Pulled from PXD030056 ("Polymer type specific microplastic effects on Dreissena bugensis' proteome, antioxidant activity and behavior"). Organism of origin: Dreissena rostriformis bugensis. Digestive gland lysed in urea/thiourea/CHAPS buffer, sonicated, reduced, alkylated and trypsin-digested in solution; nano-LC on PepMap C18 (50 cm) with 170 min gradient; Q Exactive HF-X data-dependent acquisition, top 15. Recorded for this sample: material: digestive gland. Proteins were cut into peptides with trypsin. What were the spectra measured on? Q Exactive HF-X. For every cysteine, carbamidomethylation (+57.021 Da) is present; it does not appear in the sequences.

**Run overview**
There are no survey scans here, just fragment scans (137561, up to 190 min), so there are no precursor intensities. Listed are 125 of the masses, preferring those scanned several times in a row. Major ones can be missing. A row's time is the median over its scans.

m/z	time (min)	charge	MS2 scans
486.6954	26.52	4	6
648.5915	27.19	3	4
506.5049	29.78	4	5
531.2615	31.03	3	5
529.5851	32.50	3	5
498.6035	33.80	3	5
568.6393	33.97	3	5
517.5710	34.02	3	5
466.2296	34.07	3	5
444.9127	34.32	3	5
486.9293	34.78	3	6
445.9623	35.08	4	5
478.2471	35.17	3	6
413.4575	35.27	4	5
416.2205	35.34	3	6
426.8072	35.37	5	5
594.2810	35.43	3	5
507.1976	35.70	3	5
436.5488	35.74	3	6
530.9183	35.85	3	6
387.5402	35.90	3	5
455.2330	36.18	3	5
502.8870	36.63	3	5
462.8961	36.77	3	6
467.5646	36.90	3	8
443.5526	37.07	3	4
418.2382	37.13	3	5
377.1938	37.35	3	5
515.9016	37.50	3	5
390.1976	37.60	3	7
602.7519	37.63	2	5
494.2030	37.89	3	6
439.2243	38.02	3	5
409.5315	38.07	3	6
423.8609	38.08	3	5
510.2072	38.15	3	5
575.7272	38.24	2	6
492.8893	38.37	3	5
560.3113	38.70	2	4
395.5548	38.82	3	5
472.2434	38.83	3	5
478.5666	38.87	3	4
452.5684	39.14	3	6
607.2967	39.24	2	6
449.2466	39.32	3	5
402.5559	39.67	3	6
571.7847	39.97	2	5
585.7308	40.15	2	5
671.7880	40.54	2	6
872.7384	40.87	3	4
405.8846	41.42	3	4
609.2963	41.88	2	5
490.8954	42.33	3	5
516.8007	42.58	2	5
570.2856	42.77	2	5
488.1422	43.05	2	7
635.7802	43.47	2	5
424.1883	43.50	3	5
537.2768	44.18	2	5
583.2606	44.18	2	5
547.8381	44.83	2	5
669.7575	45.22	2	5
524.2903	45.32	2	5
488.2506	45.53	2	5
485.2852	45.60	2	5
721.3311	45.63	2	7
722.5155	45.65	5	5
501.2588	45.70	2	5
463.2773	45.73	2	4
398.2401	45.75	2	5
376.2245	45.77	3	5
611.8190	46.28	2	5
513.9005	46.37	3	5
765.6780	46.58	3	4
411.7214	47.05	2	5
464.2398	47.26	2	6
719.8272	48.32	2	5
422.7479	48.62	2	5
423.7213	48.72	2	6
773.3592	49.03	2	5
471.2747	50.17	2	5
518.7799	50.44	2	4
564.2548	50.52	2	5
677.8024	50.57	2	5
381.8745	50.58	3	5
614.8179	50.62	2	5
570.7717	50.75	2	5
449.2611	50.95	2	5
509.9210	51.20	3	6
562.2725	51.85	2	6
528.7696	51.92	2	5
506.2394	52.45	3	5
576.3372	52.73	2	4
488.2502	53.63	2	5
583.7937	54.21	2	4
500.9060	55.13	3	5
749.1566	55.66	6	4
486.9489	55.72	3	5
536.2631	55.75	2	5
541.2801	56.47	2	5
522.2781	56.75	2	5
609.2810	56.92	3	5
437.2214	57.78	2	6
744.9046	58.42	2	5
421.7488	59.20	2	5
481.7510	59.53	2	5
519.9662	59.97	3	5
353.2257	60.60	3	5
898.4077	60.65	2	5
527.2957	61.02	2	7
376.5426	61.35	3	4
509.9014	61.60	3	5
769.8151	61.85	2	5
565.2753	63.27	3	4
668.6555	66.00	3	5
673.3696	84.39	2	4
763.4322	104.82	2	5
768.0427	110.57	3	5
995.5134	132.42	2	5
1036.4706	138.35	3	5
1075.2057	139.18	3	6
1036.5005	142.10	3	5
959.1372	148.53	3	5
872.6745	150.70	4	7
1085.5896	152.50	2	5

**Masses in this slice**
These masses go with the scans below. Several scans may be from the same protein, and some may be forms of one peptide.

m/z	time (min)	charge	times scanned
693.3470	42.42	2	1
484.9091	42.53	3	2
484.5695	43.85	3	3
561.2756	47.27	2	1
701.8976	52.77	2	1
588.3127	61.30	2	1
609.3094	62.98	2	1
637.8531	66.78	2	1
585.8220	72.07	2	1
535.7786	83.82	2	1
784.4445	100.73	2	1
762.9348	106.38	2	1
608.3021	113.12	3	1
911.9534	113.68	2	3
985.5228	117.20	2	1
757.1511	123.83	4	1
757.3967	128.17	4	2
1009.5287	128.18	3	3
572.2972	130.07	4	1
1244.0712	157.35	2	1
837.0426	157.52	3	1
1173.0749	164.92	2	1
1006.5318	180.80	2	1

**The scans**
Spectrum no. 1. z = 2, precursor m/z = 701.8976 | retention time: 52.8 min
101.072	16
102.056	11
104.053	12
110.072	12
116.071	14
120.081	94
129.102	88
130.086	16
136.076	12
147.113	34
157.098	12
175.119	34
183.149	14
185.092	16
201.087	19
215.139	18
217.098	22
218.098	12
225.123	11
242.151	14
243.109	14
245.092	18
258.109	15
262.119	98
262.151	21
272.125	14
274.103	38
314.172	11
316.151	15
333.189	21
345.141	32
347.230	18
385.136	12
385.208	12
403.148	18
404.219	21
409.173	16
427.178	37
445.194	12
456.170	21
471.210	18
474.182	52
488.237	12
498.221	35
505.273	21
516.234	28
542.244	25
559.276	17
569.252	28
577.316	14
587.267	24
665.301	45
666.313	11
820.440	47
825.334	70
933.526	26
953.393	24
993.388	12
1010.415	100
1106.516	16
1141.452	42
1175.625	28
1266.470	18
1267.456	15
Fragment annotation: y1 at 147.113, y3 at 347.230, y5 at 577.316, y8 at 820.440, y9 at 933.526, y11 at 1175.625, y1-H2O at 129.102, y1-NH3 at 130.086, imm(Q) at 101.072, imm(E) at 102.056
Candidate: KVNQIGSVTESIK
Probability: 0.90
Protein: Enolase (DPMN_159151, A0A9D4IQG2, Dreissena polymorpha)

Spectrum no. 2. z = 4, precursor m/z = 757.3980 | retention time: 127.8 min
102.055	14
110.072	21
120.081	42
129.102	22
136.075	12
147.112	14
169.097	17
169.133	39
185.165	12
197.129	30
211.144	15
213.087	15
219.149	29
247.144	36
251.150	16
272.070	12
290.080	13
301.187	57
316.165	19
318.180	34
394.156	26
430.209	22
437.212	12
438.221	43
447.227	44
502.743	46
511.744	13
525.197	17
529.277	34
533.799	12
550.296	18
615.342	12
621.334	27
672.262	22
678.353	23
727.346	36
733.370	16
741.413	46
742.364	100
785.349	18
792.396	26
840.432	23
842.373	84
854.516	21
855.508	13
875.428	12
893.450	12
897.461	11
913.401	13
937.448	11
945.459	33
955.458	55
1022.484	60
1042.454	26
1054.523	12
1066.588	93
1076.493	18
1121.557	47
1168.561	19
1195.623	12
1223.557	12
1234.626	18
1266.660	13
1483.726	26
Fragment annotation: y1 at 147.112, y3 at 318.180, y8 at 727.346, y9 at 842.373, y10 at 955.458, y11 at 1054.523, y12 at 1168.561, y15 at 1483.726, y15++ at 742.364, y17++ at 840.432, b2 at 251.150, b4 at 437.212, b5 at 550.296, b6 at 621.334, b7 at 678.353, b8 at 792.396, b9 at 893.450, b9++ at 447.227, b10 at 1022.484, b10++ at 511.744, b11 at 1121.557, b12 at 1234.626, y1-H2O at 129.102, y10-H2O at 937.448, y15-H2O++ at 733.370, b9-H2O at 875.428, b9-H2O++ at 438.221, b10-H2O++ at 502.743, internal PA at 169.097, internal PV-CO at 169.133, internal PV at 197.129, internal LP at 211.144, internal PAF at 316.165, internal PAFN at 430.209, internal PAFNV at 529.277, imm(E) at 102.055, imm(H) at 110.072, imm(F) at 120.081
Candidate: HIADLAGNTEVILPVPAFNVIN(deam)GGSHAGNK
Probability: 0.99
Protein: Enolase (DPMN_159151, A0A9D4IQG2, Dreissena polymorpha)

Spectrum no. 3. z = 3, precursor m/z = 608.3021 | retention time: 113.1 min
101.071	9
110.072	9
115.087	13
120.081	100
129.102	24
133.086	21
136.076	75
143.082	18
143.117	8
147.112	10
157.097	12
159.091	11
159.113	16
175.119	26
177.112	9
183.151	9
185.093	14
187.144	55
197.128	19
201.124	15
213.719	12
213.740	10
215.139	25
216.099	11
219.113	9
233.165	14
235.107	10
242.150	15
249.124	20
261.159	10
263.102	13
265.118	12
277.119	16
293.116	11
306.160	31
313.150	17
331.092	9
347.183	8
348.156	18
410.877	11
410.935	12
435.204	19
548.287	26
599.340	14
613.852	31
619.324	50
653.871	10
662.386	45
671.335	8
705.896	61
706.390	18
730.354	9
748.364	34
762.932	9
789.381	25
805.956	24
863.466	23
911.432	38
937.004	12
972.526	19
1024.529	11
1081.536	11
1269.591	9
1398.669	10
Fragment annotation: y1 at 175.119, y2 at 306.160, y3 at 435.204, y4 at 548.287, y5 at 619.324, y6 at 748.364, y7 at 911.432, y9 at 1081.536, b2 at 143.082, b3 at 242.150, y6-H2O at 730.354, a2 at 115.087, internal SGA at 216.099, internal PSGA at 313.150, imm(Y) at 136.076
Candidate: AAVPSGASTGIYEALEMR
Probability: 0.99
Protein: Enolase (DPMN_159151, A0A9D4IQG2, Dreissena polymorpha)

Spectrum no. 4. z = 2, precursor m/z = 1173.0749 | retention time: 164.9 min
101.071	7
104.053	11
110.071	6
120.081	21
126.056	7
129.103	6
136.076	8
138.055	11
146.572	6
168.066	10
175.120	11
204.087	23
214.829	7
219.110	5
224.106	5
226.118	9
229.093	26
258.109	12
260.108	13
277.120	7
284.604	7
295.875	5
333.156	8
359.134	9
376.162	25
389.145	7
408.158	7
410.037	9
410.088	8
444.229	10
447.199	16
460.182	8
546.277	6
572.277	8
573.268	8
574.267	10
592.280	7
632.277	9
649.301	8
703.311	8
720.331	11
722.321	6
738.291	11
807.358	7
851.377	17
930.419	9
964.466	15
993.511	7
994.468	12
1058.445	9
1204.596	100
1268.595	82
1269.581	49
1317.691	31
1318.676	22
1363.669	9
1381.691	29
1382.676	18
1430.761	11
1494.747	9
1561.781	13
Fragment annotation: y1 at 175.120, y12 at 1268.595, y13 at 1381.691, y14 at 1494.747, b4 at 444.229, b5 at 573.268, b6 at 720.331, b7 at 851.377, b8 at 964.466, y13-H2O at 1363.669, b6-NH3 at 703.311, internal EFM at 408.158, imm(Q) at 101.071, imm(M) at 104.053, imm(F) at 120.081
Candidate: LAMQEFMILPTGASSFTE(me)AMR
Probability: 0.35
Protein: Enolase (DPMN_159151, A0A9D4IQG2, Dreissena polymorpha), if the peptide is right

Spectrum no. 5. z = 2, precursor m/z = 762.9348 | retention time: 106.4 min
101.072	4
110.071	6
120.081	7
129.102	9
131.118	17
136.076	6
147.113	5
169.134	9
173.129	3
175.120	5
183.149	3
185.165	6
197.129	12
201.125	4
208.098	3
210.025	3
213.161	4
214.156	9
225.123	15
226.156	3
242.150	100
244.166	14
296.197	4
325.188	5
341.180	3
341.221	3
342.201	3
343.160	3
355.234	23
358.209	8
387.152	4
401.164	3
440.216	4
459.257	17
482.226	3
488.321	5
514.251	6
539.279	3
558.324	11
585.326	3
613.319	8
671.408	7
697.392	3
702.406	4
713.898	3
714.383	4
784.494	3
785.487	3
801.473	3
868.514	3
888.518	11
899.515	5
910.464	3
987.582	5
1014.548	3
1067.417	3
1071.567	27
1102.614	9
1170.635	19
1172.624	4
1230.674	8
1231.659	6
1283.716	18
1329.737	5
Fragment annotation: y1 at 147.113, y2 at 244.166, y3 at 358.209, y4 at 459.257, y5 at 558.324, y6 at 671.408, y7 at 784.494, y8 at 899.515, y9 at 1014.548, y10 at 1071.567, y11 at 1170.635, y12 at 1283.716, b2 at 242.150, b3 at 355.234, y1-H2O at 129.102, y2-H2O at 226.156, y3-NH3 at 341.180, y13-H2O++ at 697.392, b2-NH3 at 225.123, a2 at 214.156, internal VT-CO at 173.129, internal IV-CO at 185.165, internal VT at 201.125, internal IV at 213.161, internal QIV at 341.221, internal DLL at 342.201, internal VGDD at 387.152, internal GDDL at 401.164, imm(Q) at 101.072
Candidate: IQIVGDDLLVTNPK
Probability: 0.99
Protein: Enolase (DPMN_159151, A0A9D4IQG2, Dreissena polymorpha)

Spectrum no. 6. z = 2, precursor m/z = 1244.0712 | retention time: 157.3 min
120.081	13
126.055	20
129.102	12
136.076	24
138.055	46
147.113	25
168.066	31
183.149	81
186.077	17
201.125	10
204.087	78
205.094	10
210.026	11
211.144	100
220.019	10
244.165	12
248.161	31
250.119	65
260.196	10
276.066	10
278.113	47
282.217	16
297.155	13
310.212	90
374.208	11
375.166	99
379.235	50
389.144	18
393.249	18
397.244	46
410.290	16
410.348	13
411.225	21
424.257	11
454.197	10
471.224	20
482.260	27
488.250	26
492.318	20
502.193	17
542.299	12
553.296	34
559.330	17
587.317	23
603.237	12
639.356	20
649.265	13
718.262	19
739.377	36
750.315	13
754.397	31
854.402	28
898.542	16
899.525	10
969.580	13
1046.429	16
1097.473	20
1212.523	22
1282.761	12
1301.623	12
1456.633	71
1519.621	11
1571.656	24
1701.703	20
Fragment annotation: y1 at 147.113, y2 at 248.161, y3 at 411.225, y4 at 482.260, y5 at 553.296, y6 at 739.377, y7 at 854.402, y10 at 1212.523, y12 at 1456.633, y13 at 1571.656, b2 at 278.113, b3 at 375.166, b4 at 488.250, b5 at 587.317, y1-H2O at 129.102, b4-NH3 at 471.224, a2 at 250.119, internal PIV at 310.212, internal YPI at 374.208, internal PIVS at 397.244, internal PFDQD at 603.237, internal PFDQDD at 718.262, imm(F) at 120.081, imm(Y) at 136.076
Candidate: NYPIVSIEDPFDQDDWAAYTK
Probability: 0.99
Protein: Enolase (DPMN_159151, A0A9D4IQG2, Dreissena polymorpha)

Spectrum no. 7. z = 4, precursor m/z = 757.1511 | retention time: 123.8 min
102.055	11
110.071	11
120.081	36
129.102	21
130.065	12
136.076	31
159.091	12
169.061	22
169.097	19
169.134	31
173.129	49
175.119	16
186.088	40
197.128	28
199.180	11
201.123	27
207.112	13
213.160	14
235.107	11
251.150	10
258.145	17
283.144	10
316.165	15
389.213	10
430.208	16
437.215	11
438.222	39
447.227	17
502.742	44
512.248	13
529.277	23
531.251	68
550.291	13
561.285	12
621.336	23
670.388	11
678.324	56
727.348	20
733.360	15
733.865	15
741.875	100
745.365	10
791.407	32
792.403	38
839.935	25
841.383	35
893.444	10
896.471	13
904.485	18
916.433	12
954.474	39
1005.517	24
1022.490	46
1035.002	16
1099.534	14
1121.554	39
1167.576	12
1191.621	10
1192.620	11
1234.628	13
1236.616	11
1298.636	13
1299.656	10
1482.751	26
Against scan 2, this peptide measures about 0.99 Da lighter. Recurring here: that scan's b6, b8, b9, b9++, b10, b11, b12 and y8. Shifted by that mass, divided by the ion's charge: scan 2's y9 to 841.383, y10 to 954.474, y12 to 1167.576, y15 to 1482.751, y15++ to 741.875.
Fragment annotation: y4 at 389.213, y8 at 727.348, y9 at 841.383, y10 at 954.474, y12 at 1167.576, y15 at 1482.751, y15++ at 741.875, y16++ at 791.407, y17++ at 839.935, y18++ at 896.471, b2 at 251.150, b4 at 437.215, b5 at 550.291, b6 at 621.336, b8 at 792.403, b9 at 893.444, b9++ at 447.227, b10 at 1022.490, b11 at 1121.554, b11++ at 561.285, b12 at 1234.628, y1-H2O at 129.102, y15-NH3++ at 733.360, b9-H2O++ at 438.222, b10-H2O++ at 502.742, internal PA at 169.097, internal PV-CO at 169.134, internal PV at 197.128, internal VI at 213.160, internal PAF at 316.165, internal PAFN at 430.208, internal PAFNV at 529.277, imm(E) at 102.055, imm(H) at 110.071, imm(F) at 120.081, y15-NH3++ isotope at 733.865
Candidate: HIADLAGNTEVILPVPAFNVINGGSHAGNK
Probability: 0.99
Protein: Enolase (DPMN_159151, A0A9D4IQG2, Dreissena polymorpha)

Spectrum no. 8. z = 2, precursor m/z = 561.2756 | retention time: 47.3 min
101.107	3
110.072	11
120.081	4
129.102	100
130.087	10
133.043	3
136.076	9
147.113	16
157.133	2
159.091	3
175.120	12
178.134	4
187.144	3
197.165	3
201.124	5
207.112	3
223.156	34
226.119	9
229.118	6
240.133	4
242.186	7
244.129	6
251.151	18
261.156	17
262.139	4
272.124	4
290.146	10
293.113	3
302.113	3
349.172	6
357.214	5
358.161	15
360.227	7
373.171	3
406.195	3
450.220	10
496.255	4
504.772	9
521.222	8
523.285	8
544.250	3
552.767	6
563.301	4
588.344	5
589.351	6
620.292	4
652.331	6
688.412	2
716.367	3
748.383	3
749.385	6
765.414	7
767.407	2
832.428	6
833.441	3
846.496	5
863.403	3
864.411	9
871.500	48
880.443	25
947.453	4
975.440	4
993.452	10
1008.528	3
Fragment annotation: y1 at 147.113, y2 at 262.139, y3 at 349.172, y4 at 450.220, y5 at 563.301, y6 at 749.385, y7 at 864.411, y8 at 993.452, b3 at 373.171, b8 at 975.440, y1-H2O at 129.102, y1-NH3 at 130.087, y2-H2O at 244.129, b2-H2O at 240.133, a1 at 101.107, a8 at 947.453, parent-NH3++ at 552.767, imm(W) at 159.091
Candidate: KEDWLTSDK
Probability: 0.99
Protein: Enolase (DPMN_159151, A0A9D4IQG2, Dreissena polymorpha)

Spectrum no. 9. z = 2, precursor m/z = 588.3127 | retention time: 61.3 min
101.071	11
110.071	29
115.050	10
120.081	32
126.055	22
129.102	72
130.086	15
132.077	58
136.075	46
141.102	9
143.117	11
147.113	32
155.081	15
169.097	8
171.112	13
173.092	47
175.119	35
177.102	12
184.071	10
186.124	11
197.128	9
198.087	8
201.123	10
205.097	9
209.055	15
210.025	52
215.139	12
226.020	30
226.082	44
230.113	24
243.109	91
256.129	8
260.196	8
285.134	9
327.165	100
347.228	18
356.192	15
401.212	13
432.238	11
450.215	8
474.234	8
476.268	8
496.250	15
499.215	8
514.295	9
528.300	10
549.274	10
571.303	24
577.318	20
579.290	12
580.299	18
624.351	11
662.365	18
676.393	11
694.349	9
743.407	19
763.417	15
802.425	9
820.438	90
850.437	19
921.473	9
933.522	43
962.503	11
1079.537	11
Compared with scan 1, this peptide measures about 227.17 Da lighter. Shared peaks include that scan's y1, y3, y5, y8 and y9.
Fragment annotation: y1 at 147.113, y2 at 260.196, y3 at 347.228, y4 at 476.268, y5 at 577.318, y6 at 676.393, y7 at 763.417, y8 at 820.438, y9 at 933.522, b2 at 243.109, b3 at 356.192, y1-H2O at 129.102, y1-NH3 at 130.086, y8-H2O at 802.425, b2-NH3 at 226.082, imm(Q) at 101.071
Candidate: NQIGSVTESIK
Probability: 0.99
Protein: Enolase (DPMN_159151, A0A9D4IQG2, Dreissena polymorpha)

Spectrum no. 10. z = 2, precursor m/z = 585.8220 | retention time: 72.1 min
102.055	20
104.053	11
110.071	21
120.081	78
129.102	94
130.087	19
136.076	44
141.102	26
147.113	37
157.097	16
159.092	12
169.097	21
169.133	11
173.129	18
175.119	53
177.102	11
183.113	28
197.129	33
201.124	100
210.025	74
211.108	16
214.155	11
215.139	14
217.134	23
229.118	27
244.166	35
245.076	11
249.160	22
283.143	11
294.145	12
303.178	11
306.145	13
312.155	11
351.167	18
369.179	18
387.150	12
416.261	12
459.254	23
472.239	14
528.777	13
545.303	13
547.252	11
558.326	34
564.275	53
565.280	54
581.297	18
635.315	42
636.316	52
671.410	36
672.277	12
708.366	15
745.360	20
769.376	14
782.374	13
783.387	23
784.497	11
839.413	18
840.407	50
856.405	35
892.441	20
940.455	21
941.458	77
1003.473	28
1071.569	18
Compared with scan 5, the neutral mass is about 354.23 Da lighter. Recurring here: that scan's y1, y2, y4, y5, y6, y7 and y10.
Fragment annotation: y1 at 147.113, y2 at 244.166, y4 at 459.254, y5 at 558.326, y6 at 671.410, y7 at 784.497, y10 at 1071.569, b2 at 157.097, b4 at 387.150, y1-NH3 at 130.087, a2 at 129.102
Candidate: VGDDLLVTNPK
Probability: 0.99
Protein: Enolase (DPMN_159151, A0A9D4IQG2, Dreissena polymorpha)

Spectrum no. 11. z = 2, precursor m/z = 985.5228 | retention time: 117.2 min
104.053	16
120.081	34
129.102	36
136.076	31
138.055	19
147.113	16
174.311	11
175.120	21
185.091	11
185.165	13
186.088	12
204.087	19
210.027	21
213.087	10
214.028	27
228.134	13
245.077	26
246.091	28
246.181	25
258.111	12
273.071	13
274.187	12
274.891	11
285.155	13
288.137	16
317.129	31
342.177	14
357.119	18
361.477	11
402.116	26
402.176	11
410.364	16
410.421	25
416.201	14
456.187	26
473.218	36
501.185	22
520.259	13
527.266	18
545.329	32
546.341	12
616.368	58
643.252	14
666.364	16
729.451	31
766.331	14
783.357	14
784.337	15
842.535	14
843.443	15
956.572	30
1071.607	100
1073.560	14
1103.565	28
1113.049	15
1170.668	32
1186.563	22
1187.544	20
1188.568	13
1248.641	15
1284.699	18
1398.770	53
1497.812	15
Fragment annotation: y1 at 147.113, y2 at 246.181, y5 at 545.329, y6 at 616.368, y7 at 729.451, y8 at 842.535, y9 at 956.572, y10 at 1071.607, y11 at 1170.668, y12 at 1284.699, y13 at 1398.770, y14 at 1497.812, b3 at 288.137, b4 at 402.176, b5 at 473.218, b5-NH3 at 456.187, b8-NH3 at 783.357, a2 at 129.102, internal NA at 186.088, internal NI at 228.134, internal MN at 246.091, internal NAV at 285.155, internal MNA at 317.129, imm(M) at 104.053
Candidate: GVMNAVNNVN(deam)NIIAGELVK
Probability: 0.85
Not ruled out: GVMNAVNNVNN(deam)IIAGELVK - 0.15
Localization is not certain.
Protein: Enolase (DPMN_159151, A0A9D4IQG2, Dreissena polymorpha)

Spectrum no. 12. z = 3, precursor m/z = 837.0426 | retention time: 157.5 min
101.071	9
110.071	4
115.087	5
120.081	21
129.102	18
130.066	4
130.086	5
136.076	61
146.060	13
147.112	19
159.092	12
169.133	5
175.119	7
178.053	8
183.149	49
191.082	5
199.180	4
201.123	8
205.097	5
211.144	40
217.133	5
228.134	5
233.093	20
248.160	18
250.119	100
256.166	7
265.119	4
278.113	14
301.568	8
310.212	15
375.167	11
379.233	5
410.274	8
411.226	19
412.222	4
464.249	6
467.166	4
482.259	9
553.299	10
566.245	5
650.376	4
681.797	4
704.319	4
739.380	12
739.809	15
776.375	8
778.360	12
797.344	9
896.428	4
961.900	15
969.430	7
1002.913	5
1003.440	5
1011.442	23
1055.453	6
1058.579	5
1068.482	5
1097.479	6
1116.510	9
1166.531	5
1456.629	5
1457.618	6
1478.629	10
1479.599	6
Against scan 6, this peptide measures about 21.98 Da heavier. The peaks in common include that scan's b2, b3, y1, y2, y3, y4, y5 and y6. Shifted by that mass: scan 6's y12 to 1478.629.
Fragment annotation: y1 at 147.112, y2 at 248.160, y3 at 411.226, y4 at 482.259, y5 at 553.299, y6 at 739.380, y8 at 969.430, y9 at 1097.479, y12 at 1478.629, y12++ at 739.809, y16++ at 961.900, y17++ at 1011.442, y19++ at 1116.510, b2 at 278.113, b3 at 375.167, y1-H2O at 129.102, y1-NH3 at 130.086, y4-H2O at 464.249, y17-NH3++ at 1002.913, a2 at 250.119, internal PI-CO at 183.149, internal SI at 201.123, internal PI at 211.144, internal YT at 265.119, internal PIV at 310.212, imm(Q) at 101.071, imm(F) at 120.081, imm(Y) at 136.076, imm(W) at 159.092
Candidate: NYPIVSIEDPFDQDDWAAYTK with a sodium ion in place of a proton (+21.982 Da) (unlocalised)
Probability: 0.90
Protein: Enolase (DPMN_159151, A0A9D4IQG2, Dreissena polymorpha)

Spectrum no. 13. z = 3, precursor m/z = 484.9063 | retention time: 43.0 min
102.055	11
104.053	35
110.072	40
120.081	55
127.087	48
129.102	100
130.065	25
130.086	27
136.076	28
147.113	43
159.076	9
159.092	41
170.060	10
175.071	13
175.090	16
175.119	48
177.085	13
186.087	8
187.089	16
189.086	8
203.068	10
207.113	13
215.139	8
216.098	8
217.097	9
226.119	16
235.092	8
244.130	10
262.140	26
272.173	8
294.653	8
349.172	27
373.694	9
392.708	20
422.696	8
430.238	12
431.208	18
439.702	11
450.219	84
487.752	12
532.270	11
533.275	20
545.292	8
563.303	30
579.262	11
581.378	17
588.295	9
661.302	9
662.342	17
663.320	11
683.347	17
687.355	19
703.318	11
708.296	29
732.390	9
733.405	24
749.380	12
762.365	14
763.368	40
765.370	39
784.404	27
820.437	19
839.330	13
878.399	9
Fragment annotation: y1 at 147.113, y2 at 262.140, y3 at 349.172, y3++ at 175.090, y4 at 450.219, y5 at 563.303, y6 at 749.380, b2 at 203.068, b5 at 588.295, b5++ at 294.653, b6 at 703.318, y1-H2O at 129.102, y1-NH3 at 130.086, y2-H2O at 244.130, y4-NH3++ at 217.097, y5-H2O at 545.292, a2 at 175.071, imm(E) at 102.055, imm(W) at 159.092
Candidate: DSKKEDWLTSDK with an M+1 precursor
Probability: 0.99
Protein: Enolase (DPMN_159151, A0A9D4IQG2, Dreissena polymorpha)

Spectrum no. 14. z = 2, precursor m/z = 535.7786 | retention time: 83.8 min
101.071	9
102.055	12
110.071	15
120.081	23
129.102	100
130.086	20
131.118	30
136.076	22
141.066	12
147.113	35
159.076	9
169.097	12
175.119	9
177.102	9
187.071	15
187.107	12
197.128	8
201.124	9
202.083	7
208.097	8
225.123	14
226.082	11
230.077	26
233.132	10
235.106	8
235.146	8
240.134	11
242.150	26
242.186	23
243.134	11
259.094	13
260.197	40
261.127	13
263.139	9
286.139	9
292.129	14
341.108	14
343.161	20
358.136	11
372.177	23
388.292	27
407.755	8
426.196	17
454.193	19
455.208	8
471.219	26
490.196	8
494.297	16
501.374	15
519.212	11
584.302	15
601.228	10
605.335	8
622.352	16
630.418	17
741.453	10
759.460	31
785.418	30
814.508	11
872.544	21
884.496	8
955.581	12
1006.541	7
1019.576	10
Fragment annotation: y1 at 147.113, y2 at 260.197, y4 at 494.297, y5 at 622.352, y6 at 785.418, b2 at 187.071, b3 at 286.139, y1-H2O at 129.102, y1-NH3 at 130.086, y2-H2O at 242.186, y5-NH3 at 605.335, a2 at 159.076, imm(Q) at 101.071, imm(F) at 120.081, imm(Y) at 136.076
Candidate: ADVYQSFIK
Probability: 0.99
Protein: Enolase (DPMN_159151, A0A9D4IQG2, Dreissena polymorpha)

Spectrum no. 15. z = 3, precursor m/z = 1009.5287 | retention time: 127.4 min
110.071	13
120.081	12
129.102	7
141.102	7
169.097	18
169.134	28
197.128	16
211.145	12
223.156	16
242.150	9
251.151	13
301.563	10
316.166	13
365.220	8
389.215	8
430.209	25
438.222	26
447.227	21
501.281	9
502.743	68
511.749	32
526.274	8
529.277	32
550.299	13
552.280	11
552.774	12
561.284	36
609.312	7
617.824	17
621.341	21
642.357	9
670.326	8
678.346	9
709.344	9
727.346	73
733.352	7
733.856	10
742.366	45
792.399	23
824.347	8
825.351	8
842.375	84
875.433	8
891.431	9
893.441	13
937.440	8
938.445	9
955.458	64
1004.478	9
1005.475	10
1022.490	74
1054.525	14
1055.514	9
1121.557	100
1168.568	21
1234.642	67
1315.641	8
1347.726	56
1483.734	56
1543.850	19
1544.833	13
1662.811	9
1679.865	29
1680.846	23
The same neutral mass as scan 2, at another charge and at about the same time. Shared peaks include that scan's b12, y8, y9, y10, y11, y12, y15 and y15++.
Fragment annotation: y4 at 389.215, y5 at 526.274, y7 at 670.326, y8 at 727.346, y9 at 842.375, y10 at 955.458, y11 at 1054.525, y12 at 1168.568, y13 at 1315.641, y15 at 1483.734, y15++ at 742.366, y17 at 1679.865, b2 at 251.151, b5 at 550.299, b6 at 621.341, b8 at 792.399, b9 at 893.441, b9++ at 447.227, b10 at 1022.490, b10++ at 511.749, b11 at 1121.557, b11++ at 561.284, b12 at 1234.642, b12++ at 617.824, b13 at 1347.726, b15 at 1543.850, y1-H2O at 129.102, y8-H2O at 709.344, y9-NH3 at 825.351, y10-H2O at 937.440, y15-NH3++ at 733.856, y17-NH3 at 1662.811, b9-H2O at 875.433, b9-H2O++ at 438.222, b10-H2O at 1004.478, b10-H2O++ at 502.743, b11-H2O++ at 552.280, b11-NH3++ at 552.774, b12-NH3++ at 609.312, a2 at 223.156, internal PA-CO at 141.102, internal PA at 169.097, internal PV-CO at 169.134, internal PV at 197.128, internal LP at 211.145, internal LAG at 242.150, internal PAF at 316.166, internal PVPA at 365.220, internal PAFN at 430.209, internal PAFNV at 529.277, internal PAFNVI at 642.357, imm(H) at 110.071, imm(F) at 120.081, y10-H2O isotope at 938.445, b10-H2O isotope at 1005.475
Candidate: HIADLAGNTEVILPVPAFNVIN(deam)GGSHAGNK
Probability: 0.99
Protein: Enolase (DPMN_159151, A0A9D4IQG2, Dreissena polymorpha)

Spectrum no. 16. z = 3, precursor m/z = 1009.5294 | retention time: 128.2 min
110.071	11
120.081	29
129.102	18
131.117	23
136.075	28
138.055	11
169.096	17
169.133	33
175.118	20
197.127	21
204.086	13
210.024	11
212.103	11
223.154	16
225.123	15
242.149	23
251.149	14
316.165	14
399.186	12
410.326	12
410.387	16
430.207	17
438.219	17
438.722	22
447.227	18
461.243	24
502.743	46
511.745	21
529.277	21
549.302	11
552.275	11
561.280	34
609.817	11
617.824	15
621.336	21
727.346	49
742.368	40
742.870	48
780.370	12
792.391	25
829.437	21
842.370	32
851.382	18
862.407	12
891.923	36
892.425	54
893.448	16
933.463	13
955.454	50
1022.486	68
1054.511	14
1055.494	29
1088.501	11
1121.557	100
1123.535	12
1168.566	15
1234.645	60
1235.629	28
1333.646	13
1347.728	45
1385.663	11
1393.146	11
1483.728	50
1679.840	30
The same precursor as scan 15. Shared peaks include scan 15's y8, y9, y10, y11, y12, y15, y15++ and y17.
Fragment annotation: y8 at 727.346, y9 at 842.370, y10 at 955.454, y11 at 1054.511, y12 at 1168.566, y15 at 1483.728, y15++ at 742.368, y17 at 1679.840, b2 at 251.149, b6 at 621.336, b8 at 792.391, b9 at 893.448, b9++ at 447.227, b10 at 1022.486, b10++ at 511.745, b11 at 1121.557, b11++ at 561.280, b12 at 1234.645, b12++ at 617.824, b13 at 1347.728, y1-H2O at 129.102, b9-H2O++ at 438.219, b10-H2O++ at 502.743, b11-H2O++ at 552.275, a2 at 223.154, internal PA at 169.096, internal PV-CO at 169.133, internal PV at 197.127, internal LAG at 242.149, internal PAF at 316.165, internal PAFN at 430.207, internal PAFNV at 529.277, imm(H) at 110.071, imm(F) at 120.081, y15++ isotope at 742.870
Candidate: HIADLAGNTEVILPVPAFNVIN(deam)GGSHAGNK
Probability: 0.90
Protein: Enolase (DPMN_159151, A0A9D4IQG2, Dreissena polymorpha)

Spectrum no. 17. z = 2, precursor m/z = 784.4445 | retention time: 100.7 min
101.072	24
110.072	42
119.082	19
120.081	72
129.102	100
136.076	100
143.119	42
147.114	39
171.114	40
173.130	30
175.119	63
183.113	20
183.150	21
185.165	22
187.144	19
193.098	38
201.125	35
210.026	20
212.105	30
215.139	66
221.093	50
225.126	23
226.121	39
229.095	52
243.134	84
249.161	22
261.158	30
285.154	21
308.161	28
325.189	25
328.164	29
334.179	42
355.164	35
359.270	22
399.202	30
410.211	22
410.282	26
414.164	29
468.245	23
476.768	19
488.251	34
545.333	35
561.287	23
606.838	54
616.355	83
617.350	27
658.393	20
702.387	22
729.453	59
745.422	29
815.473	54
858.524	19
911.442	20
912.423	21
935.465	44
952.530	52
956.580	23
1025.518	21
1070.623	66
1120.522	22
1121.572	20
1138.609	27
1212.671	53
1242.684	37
Compared with scan 11, the neutral mass is about 402.16 Da lighter. Recurring here: that scan's y1, y5, y7 and y9.
Fragment annotation: y1 at 147.114, y3 at 359.270, y5 at 545.333, y7 at 729.453, y9 at 956.580, y10 at 1070.623, b2 at 171.114, b3 at 285.154, b4 at 399.202, b9 at 952.530, y1-H2O at 129.102, a2 at 143.119, internal VNN at 328.164
Candidate: AVNNVNNIIAGELVK
Probability: 0.99
Protein: Enolase (DPMN_159151, A0A9D4IQG2, Dreissena polymorpha)

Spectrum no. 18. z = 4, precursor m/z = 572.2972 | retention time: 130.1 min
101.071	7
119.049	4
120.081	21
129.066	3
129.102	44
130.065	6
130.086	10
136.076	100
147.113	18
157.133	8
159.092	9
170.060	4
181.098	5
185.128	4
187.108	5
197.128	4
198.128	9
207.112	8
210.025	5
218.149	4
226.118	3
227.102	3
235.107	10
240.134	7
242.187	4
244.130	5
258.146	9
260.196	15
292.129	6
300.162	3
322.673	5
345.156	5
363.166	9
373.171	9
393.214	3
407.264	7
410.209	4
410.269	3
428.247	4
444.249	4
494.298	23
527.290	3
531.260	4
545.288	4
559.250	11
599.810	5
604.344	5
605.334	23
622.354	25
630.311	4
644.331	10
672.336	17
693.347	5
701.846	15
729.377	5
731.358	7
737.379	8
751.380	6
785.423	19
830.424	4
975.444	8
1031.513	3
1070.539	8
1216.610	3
Compared with scan 8, this peptide measures about 1164.62 Da heavier. The peaks in common include scan 8's b3, b8 and y1.
Fragment annotation: y1 at 147.113, y2 at 260.196, y3 at 407.264, y4 at 494.298, y5 at 622.354, y6 at 785.423, y6++ at 393.214, y9 at 1070.539, b2 at 258.146, b3 at 373.171, b4 at 559.250, b5 at 672.336, b8 at 975.444, b10 at 1216.610, b11++ at 644.331, b12++ at 701.846, b13++ at 751.380, y1-H2O at 129.102, y1-NH3 at 130.086, y2-H2O at 242.187, y5-H2O at 604.344, y5-NH3 at 605.334, b2-H2O at 240.134, b10-H2O++ at 599.810, internal LA-CO at 157.133, internal LA at 185.128, internal SF-CO at 207.112, internal SF at 235.107, internal DK at 244.130, internal YQ at 292.129, internal QSF-H2O at 345.156, internal QSF at 363.166, internal DKLA at 428.247, imm(Q) at 101.071, imm(F) at 120.081, imm(Y) at 136.076, imm(W) at 159.092
Candidate: KEDWLTSDKLADVYQSFIK
Probability: 0.99
Protein: Enolase (DPMN_159151, A0A9D4IQG2, Dreissena polymorpha)

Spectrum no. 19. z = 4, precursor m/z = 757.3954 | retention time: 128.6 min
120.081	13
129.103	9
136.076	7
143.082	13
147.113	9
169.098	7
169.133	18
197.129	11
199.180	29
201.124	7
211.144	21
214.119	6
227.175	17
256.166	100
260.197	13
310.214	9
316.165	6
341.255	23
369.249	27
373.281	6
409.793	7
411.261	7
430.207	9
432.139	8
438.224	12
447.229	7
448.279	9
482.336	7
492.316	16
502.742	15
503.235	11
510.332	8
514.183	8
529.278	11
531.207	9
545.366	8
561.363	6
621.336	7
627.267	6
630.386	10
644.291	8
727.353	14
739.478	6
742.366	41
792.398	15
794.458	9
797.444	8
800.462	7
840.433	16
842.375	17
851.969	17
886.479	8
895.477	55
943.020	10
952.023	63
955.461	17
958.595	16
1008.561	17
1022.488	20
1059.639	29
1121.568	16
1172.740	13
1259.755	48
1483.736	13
Same precursor as scan 2. Shared peaks include scan 2's b11, y1, y8, y9, y10, y15, y15++ and y17++.
Fragment annotation: y1 at 147.113, y8 at 727.353, y9 at 842.375, y10 at 955.461, y15 at 1483.736, y15++ at 742.366, y17++ at 840.433, b6 at 621.336, b8 at 792.398, b9++ at 447.229, b10 at 1022.488, b11 at 1121.568, y1-H2O at 129.103, b9-H2O++ at 438.224, b10-H2O++ at 502.742, b10-NH3++ at 503.235, internal LPV at 310.214, internal PAF at 316.165, internal PAFN at 430.207, internal PAFNV at 529.278, imm(F) at 120.081
Candidate: HIADLAGNTEVILPVPAFNVIN(deam)GGSHAGNK
Probability: 0.90
Protein: Enolase (DPMN_159151, A0A9D4IQG2, Dreissena polymorpha)

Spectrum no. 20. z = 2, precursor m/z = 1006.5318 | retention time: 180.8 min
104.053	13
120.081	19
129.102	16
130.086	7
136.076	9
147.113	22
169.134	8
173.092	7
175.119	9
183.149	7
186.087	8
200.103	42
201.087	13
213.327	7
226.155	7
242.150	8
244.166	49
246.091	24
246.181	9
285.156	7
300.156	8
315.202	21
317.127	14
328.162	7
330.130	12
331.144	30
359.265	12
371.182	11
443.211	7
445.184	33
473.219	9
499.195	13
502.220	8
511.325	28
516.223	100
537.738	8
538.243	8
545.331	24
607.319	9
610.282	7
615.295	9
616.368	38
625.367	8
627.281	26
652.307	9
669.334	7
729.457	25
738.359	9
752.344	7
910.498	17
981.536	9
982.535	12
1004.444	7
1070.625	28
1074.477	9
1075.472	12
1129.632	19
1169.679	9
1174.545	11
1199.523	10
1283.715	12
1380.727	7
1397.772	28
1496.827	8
Relative to scan 11, this peptide measures about 42.02 Da heavier. Shared peaks include that scan's y1, y2, y5, y6 and y7.
Fragment annotation: y1 at 147.113, y2 at 246.181, y3 at 359.265, y5 at 545.331, y6 at 616.368, y7 at 729.457, y10 at 1070.625, y11 at 1169.679, y12 at 1283.715, y13 at 1397.772, y14 at 1496.827, b2 at 200.103, b3 at 331.144, b4 at 445.184, b5 at 516.223, b6 at 615.295, y1-H2O at 129.102, y1-NH3 at 130.086, y13-NH3 at 1380.727, b5-NH3 at 499.195, internal NA at 186.087, internal IAG at 242.150, internal MN at 246.091, internal NAV at 285.156, internal GEL at 300.156, internal MNA at 317.127, internal VNN at 328.162, imm(M) at 104.053
Candidate: (carb)-GVMNAVNNVNNIIAGELVK
Probability: 0.85
Protein: Enolase (DPMN_159151, A0A9D4IQG2, Dreissena polymorpha)

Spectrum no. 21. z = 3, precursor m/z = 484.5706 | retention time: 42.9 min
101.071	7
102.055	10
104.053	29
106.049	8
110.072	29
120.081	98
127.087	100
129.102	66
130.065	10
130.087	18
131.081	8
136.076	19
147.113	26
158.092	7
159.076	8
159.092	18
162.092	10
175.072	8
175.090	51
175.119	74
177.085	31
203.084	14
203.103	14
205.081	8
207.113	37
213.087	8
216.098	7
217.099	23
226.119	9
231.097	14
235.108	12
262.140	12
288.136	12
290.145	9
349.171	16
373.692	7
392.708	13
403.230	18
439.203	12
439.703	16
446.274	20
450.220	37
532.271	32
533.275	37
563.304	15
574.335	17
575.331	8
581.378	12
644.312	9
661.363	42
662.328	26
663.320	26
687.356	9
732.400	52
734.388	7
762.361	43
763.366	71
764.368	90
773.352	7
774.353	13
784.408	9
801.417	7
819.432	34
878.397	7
Relative to scan 8, this peptide measures about 330.15 Da heavier. Recurring here: that scan's y1, y2, y3, y4 and y5.
Fragment annotation: y1 at 147.113, y2 at 262.140, y3 at 349.171, y3++ at 175.090, y4 at 450.220, y5 at 563.304, y1-H2O at 129.102, y1-NH3 at 130.087, y4-NH3++ at 217.099, a2 at 175.072, imm(E) at 102.055, imm(W) at 159.092
Candidate: DSKKEDWLTSDK
Probability: 0.85
Protein: Enolase (DPMN_159151, A0A9D4IQG2, Dreissena polymorpha)

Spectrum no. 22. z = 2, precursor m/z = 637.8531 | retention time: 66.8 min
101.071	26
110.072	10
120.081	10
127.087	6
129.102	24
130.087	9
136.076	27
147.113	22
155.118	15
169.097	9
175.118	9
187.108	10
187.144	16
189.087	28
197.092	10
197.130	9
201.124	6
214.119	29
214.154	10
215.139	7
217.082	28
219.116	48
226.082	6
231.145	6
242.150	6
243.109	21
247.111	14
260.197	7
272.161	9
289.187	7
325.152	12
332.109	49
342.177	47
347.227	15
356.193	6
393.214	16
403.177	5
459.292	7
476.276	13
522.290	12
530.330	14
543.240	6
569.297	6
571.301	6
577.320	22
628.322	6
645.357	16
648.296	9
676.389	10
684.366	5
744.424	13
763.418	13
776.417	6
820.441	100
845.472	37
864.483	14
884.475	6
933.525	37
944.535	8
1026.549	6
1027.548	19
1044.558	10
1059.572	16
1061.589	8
Compared with scan 9, the neutral mass is about 99.08 Da heavier. The peaks in common include that scan's y2, y3, y4, y5, y6, y7, y8 and y9.
Fragment annotation: y1 at 147.113, y2 at 260.197, y3 at 347.227, y4 at 476.276, y5 at 577.320, y6 at 676.389, y7 at 763.418, y8 at 820.441, y9 at 933.525, y10 at 1061.589, b2 at 214.119, b3 at 342.177, y1-H2O at 129.102, y1-NH3 at 130.087, y10-NH3 at 1044.558, y10-H2O++ at 522.290, b2-NH3 at 197.092, b3-NH3 at 325.152, internal NQI at 356.193, imm(Q) at 101.071
Candidate: VNQIGSVTESIK
Probability: 0.99
Protein: Enolase (DPMN_159151, A0A9D4IQG2, Dreissena polymorpha)

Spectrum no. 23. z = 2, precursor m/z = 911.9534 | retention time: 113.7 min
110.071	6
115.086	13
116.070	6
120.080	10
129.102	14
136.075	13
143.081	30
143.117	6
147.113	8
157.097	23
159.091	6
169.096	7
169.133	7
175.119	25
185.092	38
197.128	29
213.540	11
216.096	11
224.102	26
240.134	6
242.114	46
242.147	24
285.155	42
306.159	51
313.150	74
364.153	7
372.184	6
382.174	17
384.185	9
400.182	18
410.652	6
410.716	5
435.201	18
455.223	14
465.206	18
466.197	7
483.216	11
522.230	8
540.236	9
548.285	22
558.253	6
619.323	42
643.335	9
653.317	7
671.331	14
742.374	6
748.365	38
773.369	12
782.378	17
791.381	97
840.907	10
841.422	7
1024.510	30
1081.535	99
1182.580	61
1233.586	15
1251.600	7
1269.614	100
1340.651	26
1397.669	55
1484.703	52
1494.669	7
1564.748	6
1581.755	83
The same neutral mass as scan 3, at another charge. Shared peaks include scan 3's b3, y1, y2, y3, y4, y5, y6 and y9.
Fragment annotation: y1 at 175.119, y2 at 306.159, y3 at 435.201, y4 at 548.285, y5 at 619.323, y6 at 748.365, y8 at 1024.510, y9 at 1081.535, y10 at 1182.580, y11 at 1269.614, y12 at 1340.651, y13 at 1397.669, y14 at 1484.703, y15 at 1581.755, y15++ at 791.381, b2 at 143.081, b3 at 242.147, b9 at 742.374, y11-H2O at 1251.600, y15-H2O++ at 782.378, a2 at 115.086, internal PS-CO at 157.097, internal VP-CO at 169.133, internal PS at 185.092, internal VP at 197.128, internal SGA at 216.096, internal PSG-H2O at 224.102, internal PSG at 242.114, internal PSGA at 313.150, internal PSGAS at 400.182, imm(Y) at 136.075
Candidate: AAVPSGASTGIYEALEMR
Probability: 0.99
Protein: Enolase (DPMN_159151, A0A9D4IQG2, Dreissena polymorpha)

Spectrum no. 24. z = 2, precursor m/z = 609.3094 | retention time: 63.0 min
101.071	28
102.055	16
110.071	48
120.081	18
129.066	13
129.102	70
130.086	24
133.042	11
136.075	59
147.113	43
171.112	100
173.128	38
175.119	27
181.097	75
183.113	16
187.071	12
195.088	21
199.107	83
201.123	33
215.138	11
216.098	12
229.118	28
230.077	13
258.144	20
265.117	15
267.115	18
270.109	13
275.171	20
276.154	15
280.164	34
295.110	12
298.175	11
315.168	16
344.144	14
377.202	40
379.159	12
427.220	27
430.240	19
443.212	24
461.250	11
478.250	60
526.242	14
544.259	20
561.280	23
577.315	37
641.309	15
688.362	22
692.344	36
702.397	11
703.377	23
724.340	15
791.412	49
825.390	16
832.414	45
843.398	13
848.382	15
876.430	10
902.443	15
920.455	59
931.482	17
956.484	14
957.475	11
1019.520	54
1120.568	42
Fragment annotation: y1 at 147.113, y2 at 276.154, y3 at 377.202, y4 at 478.250, y5 at 577.315, y6 at 692.344, y7 at 791.412, y8 at 920.455, y9 at 1019.520, y10 at 1120.568, b2 at 199.107, b3 at 298.175, b4 at 427.220, b6 at 641.309, y1-H2O at 129.102, y1-NH3 at 130.086, y2-H2O at 258.144, y8-H2O at 902.443, b2-H2O at 181.097, b3-H2O at 280.164, a2 at 171.112, internal TV-CO at 173.128, internal TV-H2O at 183.113, internal TV at 201.123, internal VE at 229.118, internal EVD at 344.144, internal VEVD at 443.212, imm(E) at 102.055
Candidate: PTVEVDVTTEK
Probability: 0.90
Protein: Enolase (DPMN_159151, A0A9D4IQG2, Dreissena polymorpha)

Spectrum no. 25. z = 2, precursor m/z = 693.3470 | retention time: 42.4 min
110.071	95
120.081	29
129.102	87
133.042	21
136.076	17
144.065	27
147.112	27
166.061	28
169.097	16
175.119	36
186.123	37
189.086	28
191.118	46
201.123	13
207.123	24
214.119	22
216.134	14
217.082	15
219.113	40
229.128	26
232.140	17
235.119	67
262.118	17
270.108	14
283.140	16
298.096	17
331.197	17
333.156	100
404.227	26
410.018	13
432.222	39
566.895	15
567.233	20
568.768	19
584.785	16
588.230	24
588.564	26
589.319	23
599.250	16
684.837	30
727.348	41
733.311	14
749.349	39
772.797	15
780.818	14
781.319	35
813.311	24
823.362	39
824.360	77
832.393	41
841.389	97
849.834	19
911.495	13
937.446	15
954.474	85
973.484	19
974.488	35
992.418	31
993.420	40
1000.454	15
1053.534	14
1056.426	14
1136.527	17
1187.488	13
Relative to scan 7, this peptide measures about 1639.90 Da lighter. Shared peaks include that scan's y8, y9 and y10.
Fragment annotation: y1 at 147.112, y8 at 727.348, y9 at 841.389, y10 at 954.474, y11 at 1053.534, b2 at 219.113, b3 at 333.156, b4 at 432.222, y1-H2O at 129.102, y9-NH3 at 824.360, y10-NH3 at 937.446, a2 at 191.118, a4 at 404.227, parent-NH3++ at 684.837, imm(H) at 110.071, imm(F) at 120.081
Candidate: AFNVINGGSHAGNK
Probability: 0.90
Protein: Enolase (DPMN_159151, A0A9D4IQG2, Dreissena polymorpha)

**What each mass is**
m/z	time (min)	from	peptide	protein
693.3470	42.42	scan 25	AFNVINGGSHAGNK	Enolase (A0A9D4IQG2)
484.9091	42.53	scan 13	DSKKEDWLTSDK with an M+1 precursor	Enolase (A0A9D4IQG2)
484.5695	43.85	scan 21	DSKKEDWLTSDK	Enolase (A0A9D4IQG2)
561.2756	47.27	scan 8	KEDWLTSDK	Enolase (A0A9D4IQG2)
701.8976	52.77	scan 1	KVNQIGSVTESIK	Enolase (A0A9D4IQG2)
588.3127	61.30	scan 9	NQIGSVTESIK	Enolase (A0A9D4IQG2)
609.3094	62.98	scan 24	PTVEVDVTTEK	Enolase (A0A9D4IQG2)
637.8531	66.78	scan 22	VNQIGSVTESIK	Enolase (A0A9D4IQG2)
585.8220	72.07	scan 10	VGDDLLVTNPK	Enolase (A0A9D4IQG2)
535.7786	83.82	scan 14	ADVYQSFIK	Enolase (A0A9D4IQG2)
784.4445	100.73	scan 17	AVNNVNNIIAGELVK	Enolase (A0A9D4IQG2)
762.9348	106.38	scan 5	IQIVGDDLLVTNPK	Enolase (A0A9D4IQG2)
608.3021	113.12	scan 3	AAVPSGASTGIYEALEMR	Enolase (A0A9D4IQG2)
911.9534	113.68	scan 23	AAVPSGASTGIYEALEMR	Enolase (A0A9D4IQG2)
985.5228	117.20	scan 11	GVMNAVNNVN(deam)NIIAGELVK (site uncertain)	Enolase (A0A9D4IQG2)
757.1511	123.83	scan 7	HIADLAGNTEVILPVPAFNVINGGSHAGNK	Enolase (A0A9D4IQG2)
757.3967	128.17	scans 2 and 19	HIADLAGNTEVILPVPAFNVIN(deam)GGSHAGNK	Enolase (A0A9D4IQG2)
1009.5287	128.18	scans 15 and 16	HIADLAGNTEVILPVPAFNVIN(deam)GGSHAGNK	Enolase (A0A9D4IQG2)
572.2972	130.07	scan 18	KEDWLTSDKLADVYQSFIK	Enolase (A0A9D4IQG2)
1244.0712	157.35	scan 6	NYPIVSIEDPFDQDDWAAYTK	Enolase (A0A9D4IQG2)
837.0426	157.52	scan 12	NYPIVSIEDPFDQDDWAAYTK plus a sodium ion in place of a proton (+21.982 Da), site not determined	Enolase (A0A9D4IQG2)
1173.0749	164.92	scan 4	LAMQEFMILPTGASSFTE(me)AMR (only a guess)	Enolase (A0A9D4IQG2), if the peptide is right
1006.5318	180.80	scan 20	(carb)-GVMNAVNNVNNIIAGELVK	Enolase (A0A9D4IQG2)

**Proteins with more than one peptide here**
- Scans 1, 2, 3, 5, 6, 7, 8, 9, 10, 11, 12, 13, 14, 15, 16, 17, 18, 19, 20, 21, 22, 23, 24 and 25: 16 peptides of Enolase (DPMN_159151, A0A9D4IQG2, Dreissena polymorpha). These scans cover residues 18-28, 33-50, 61-79, 133-162, 265-307, 314-327 and 344-356 of its 436 residues. Scan 4 may belong here too.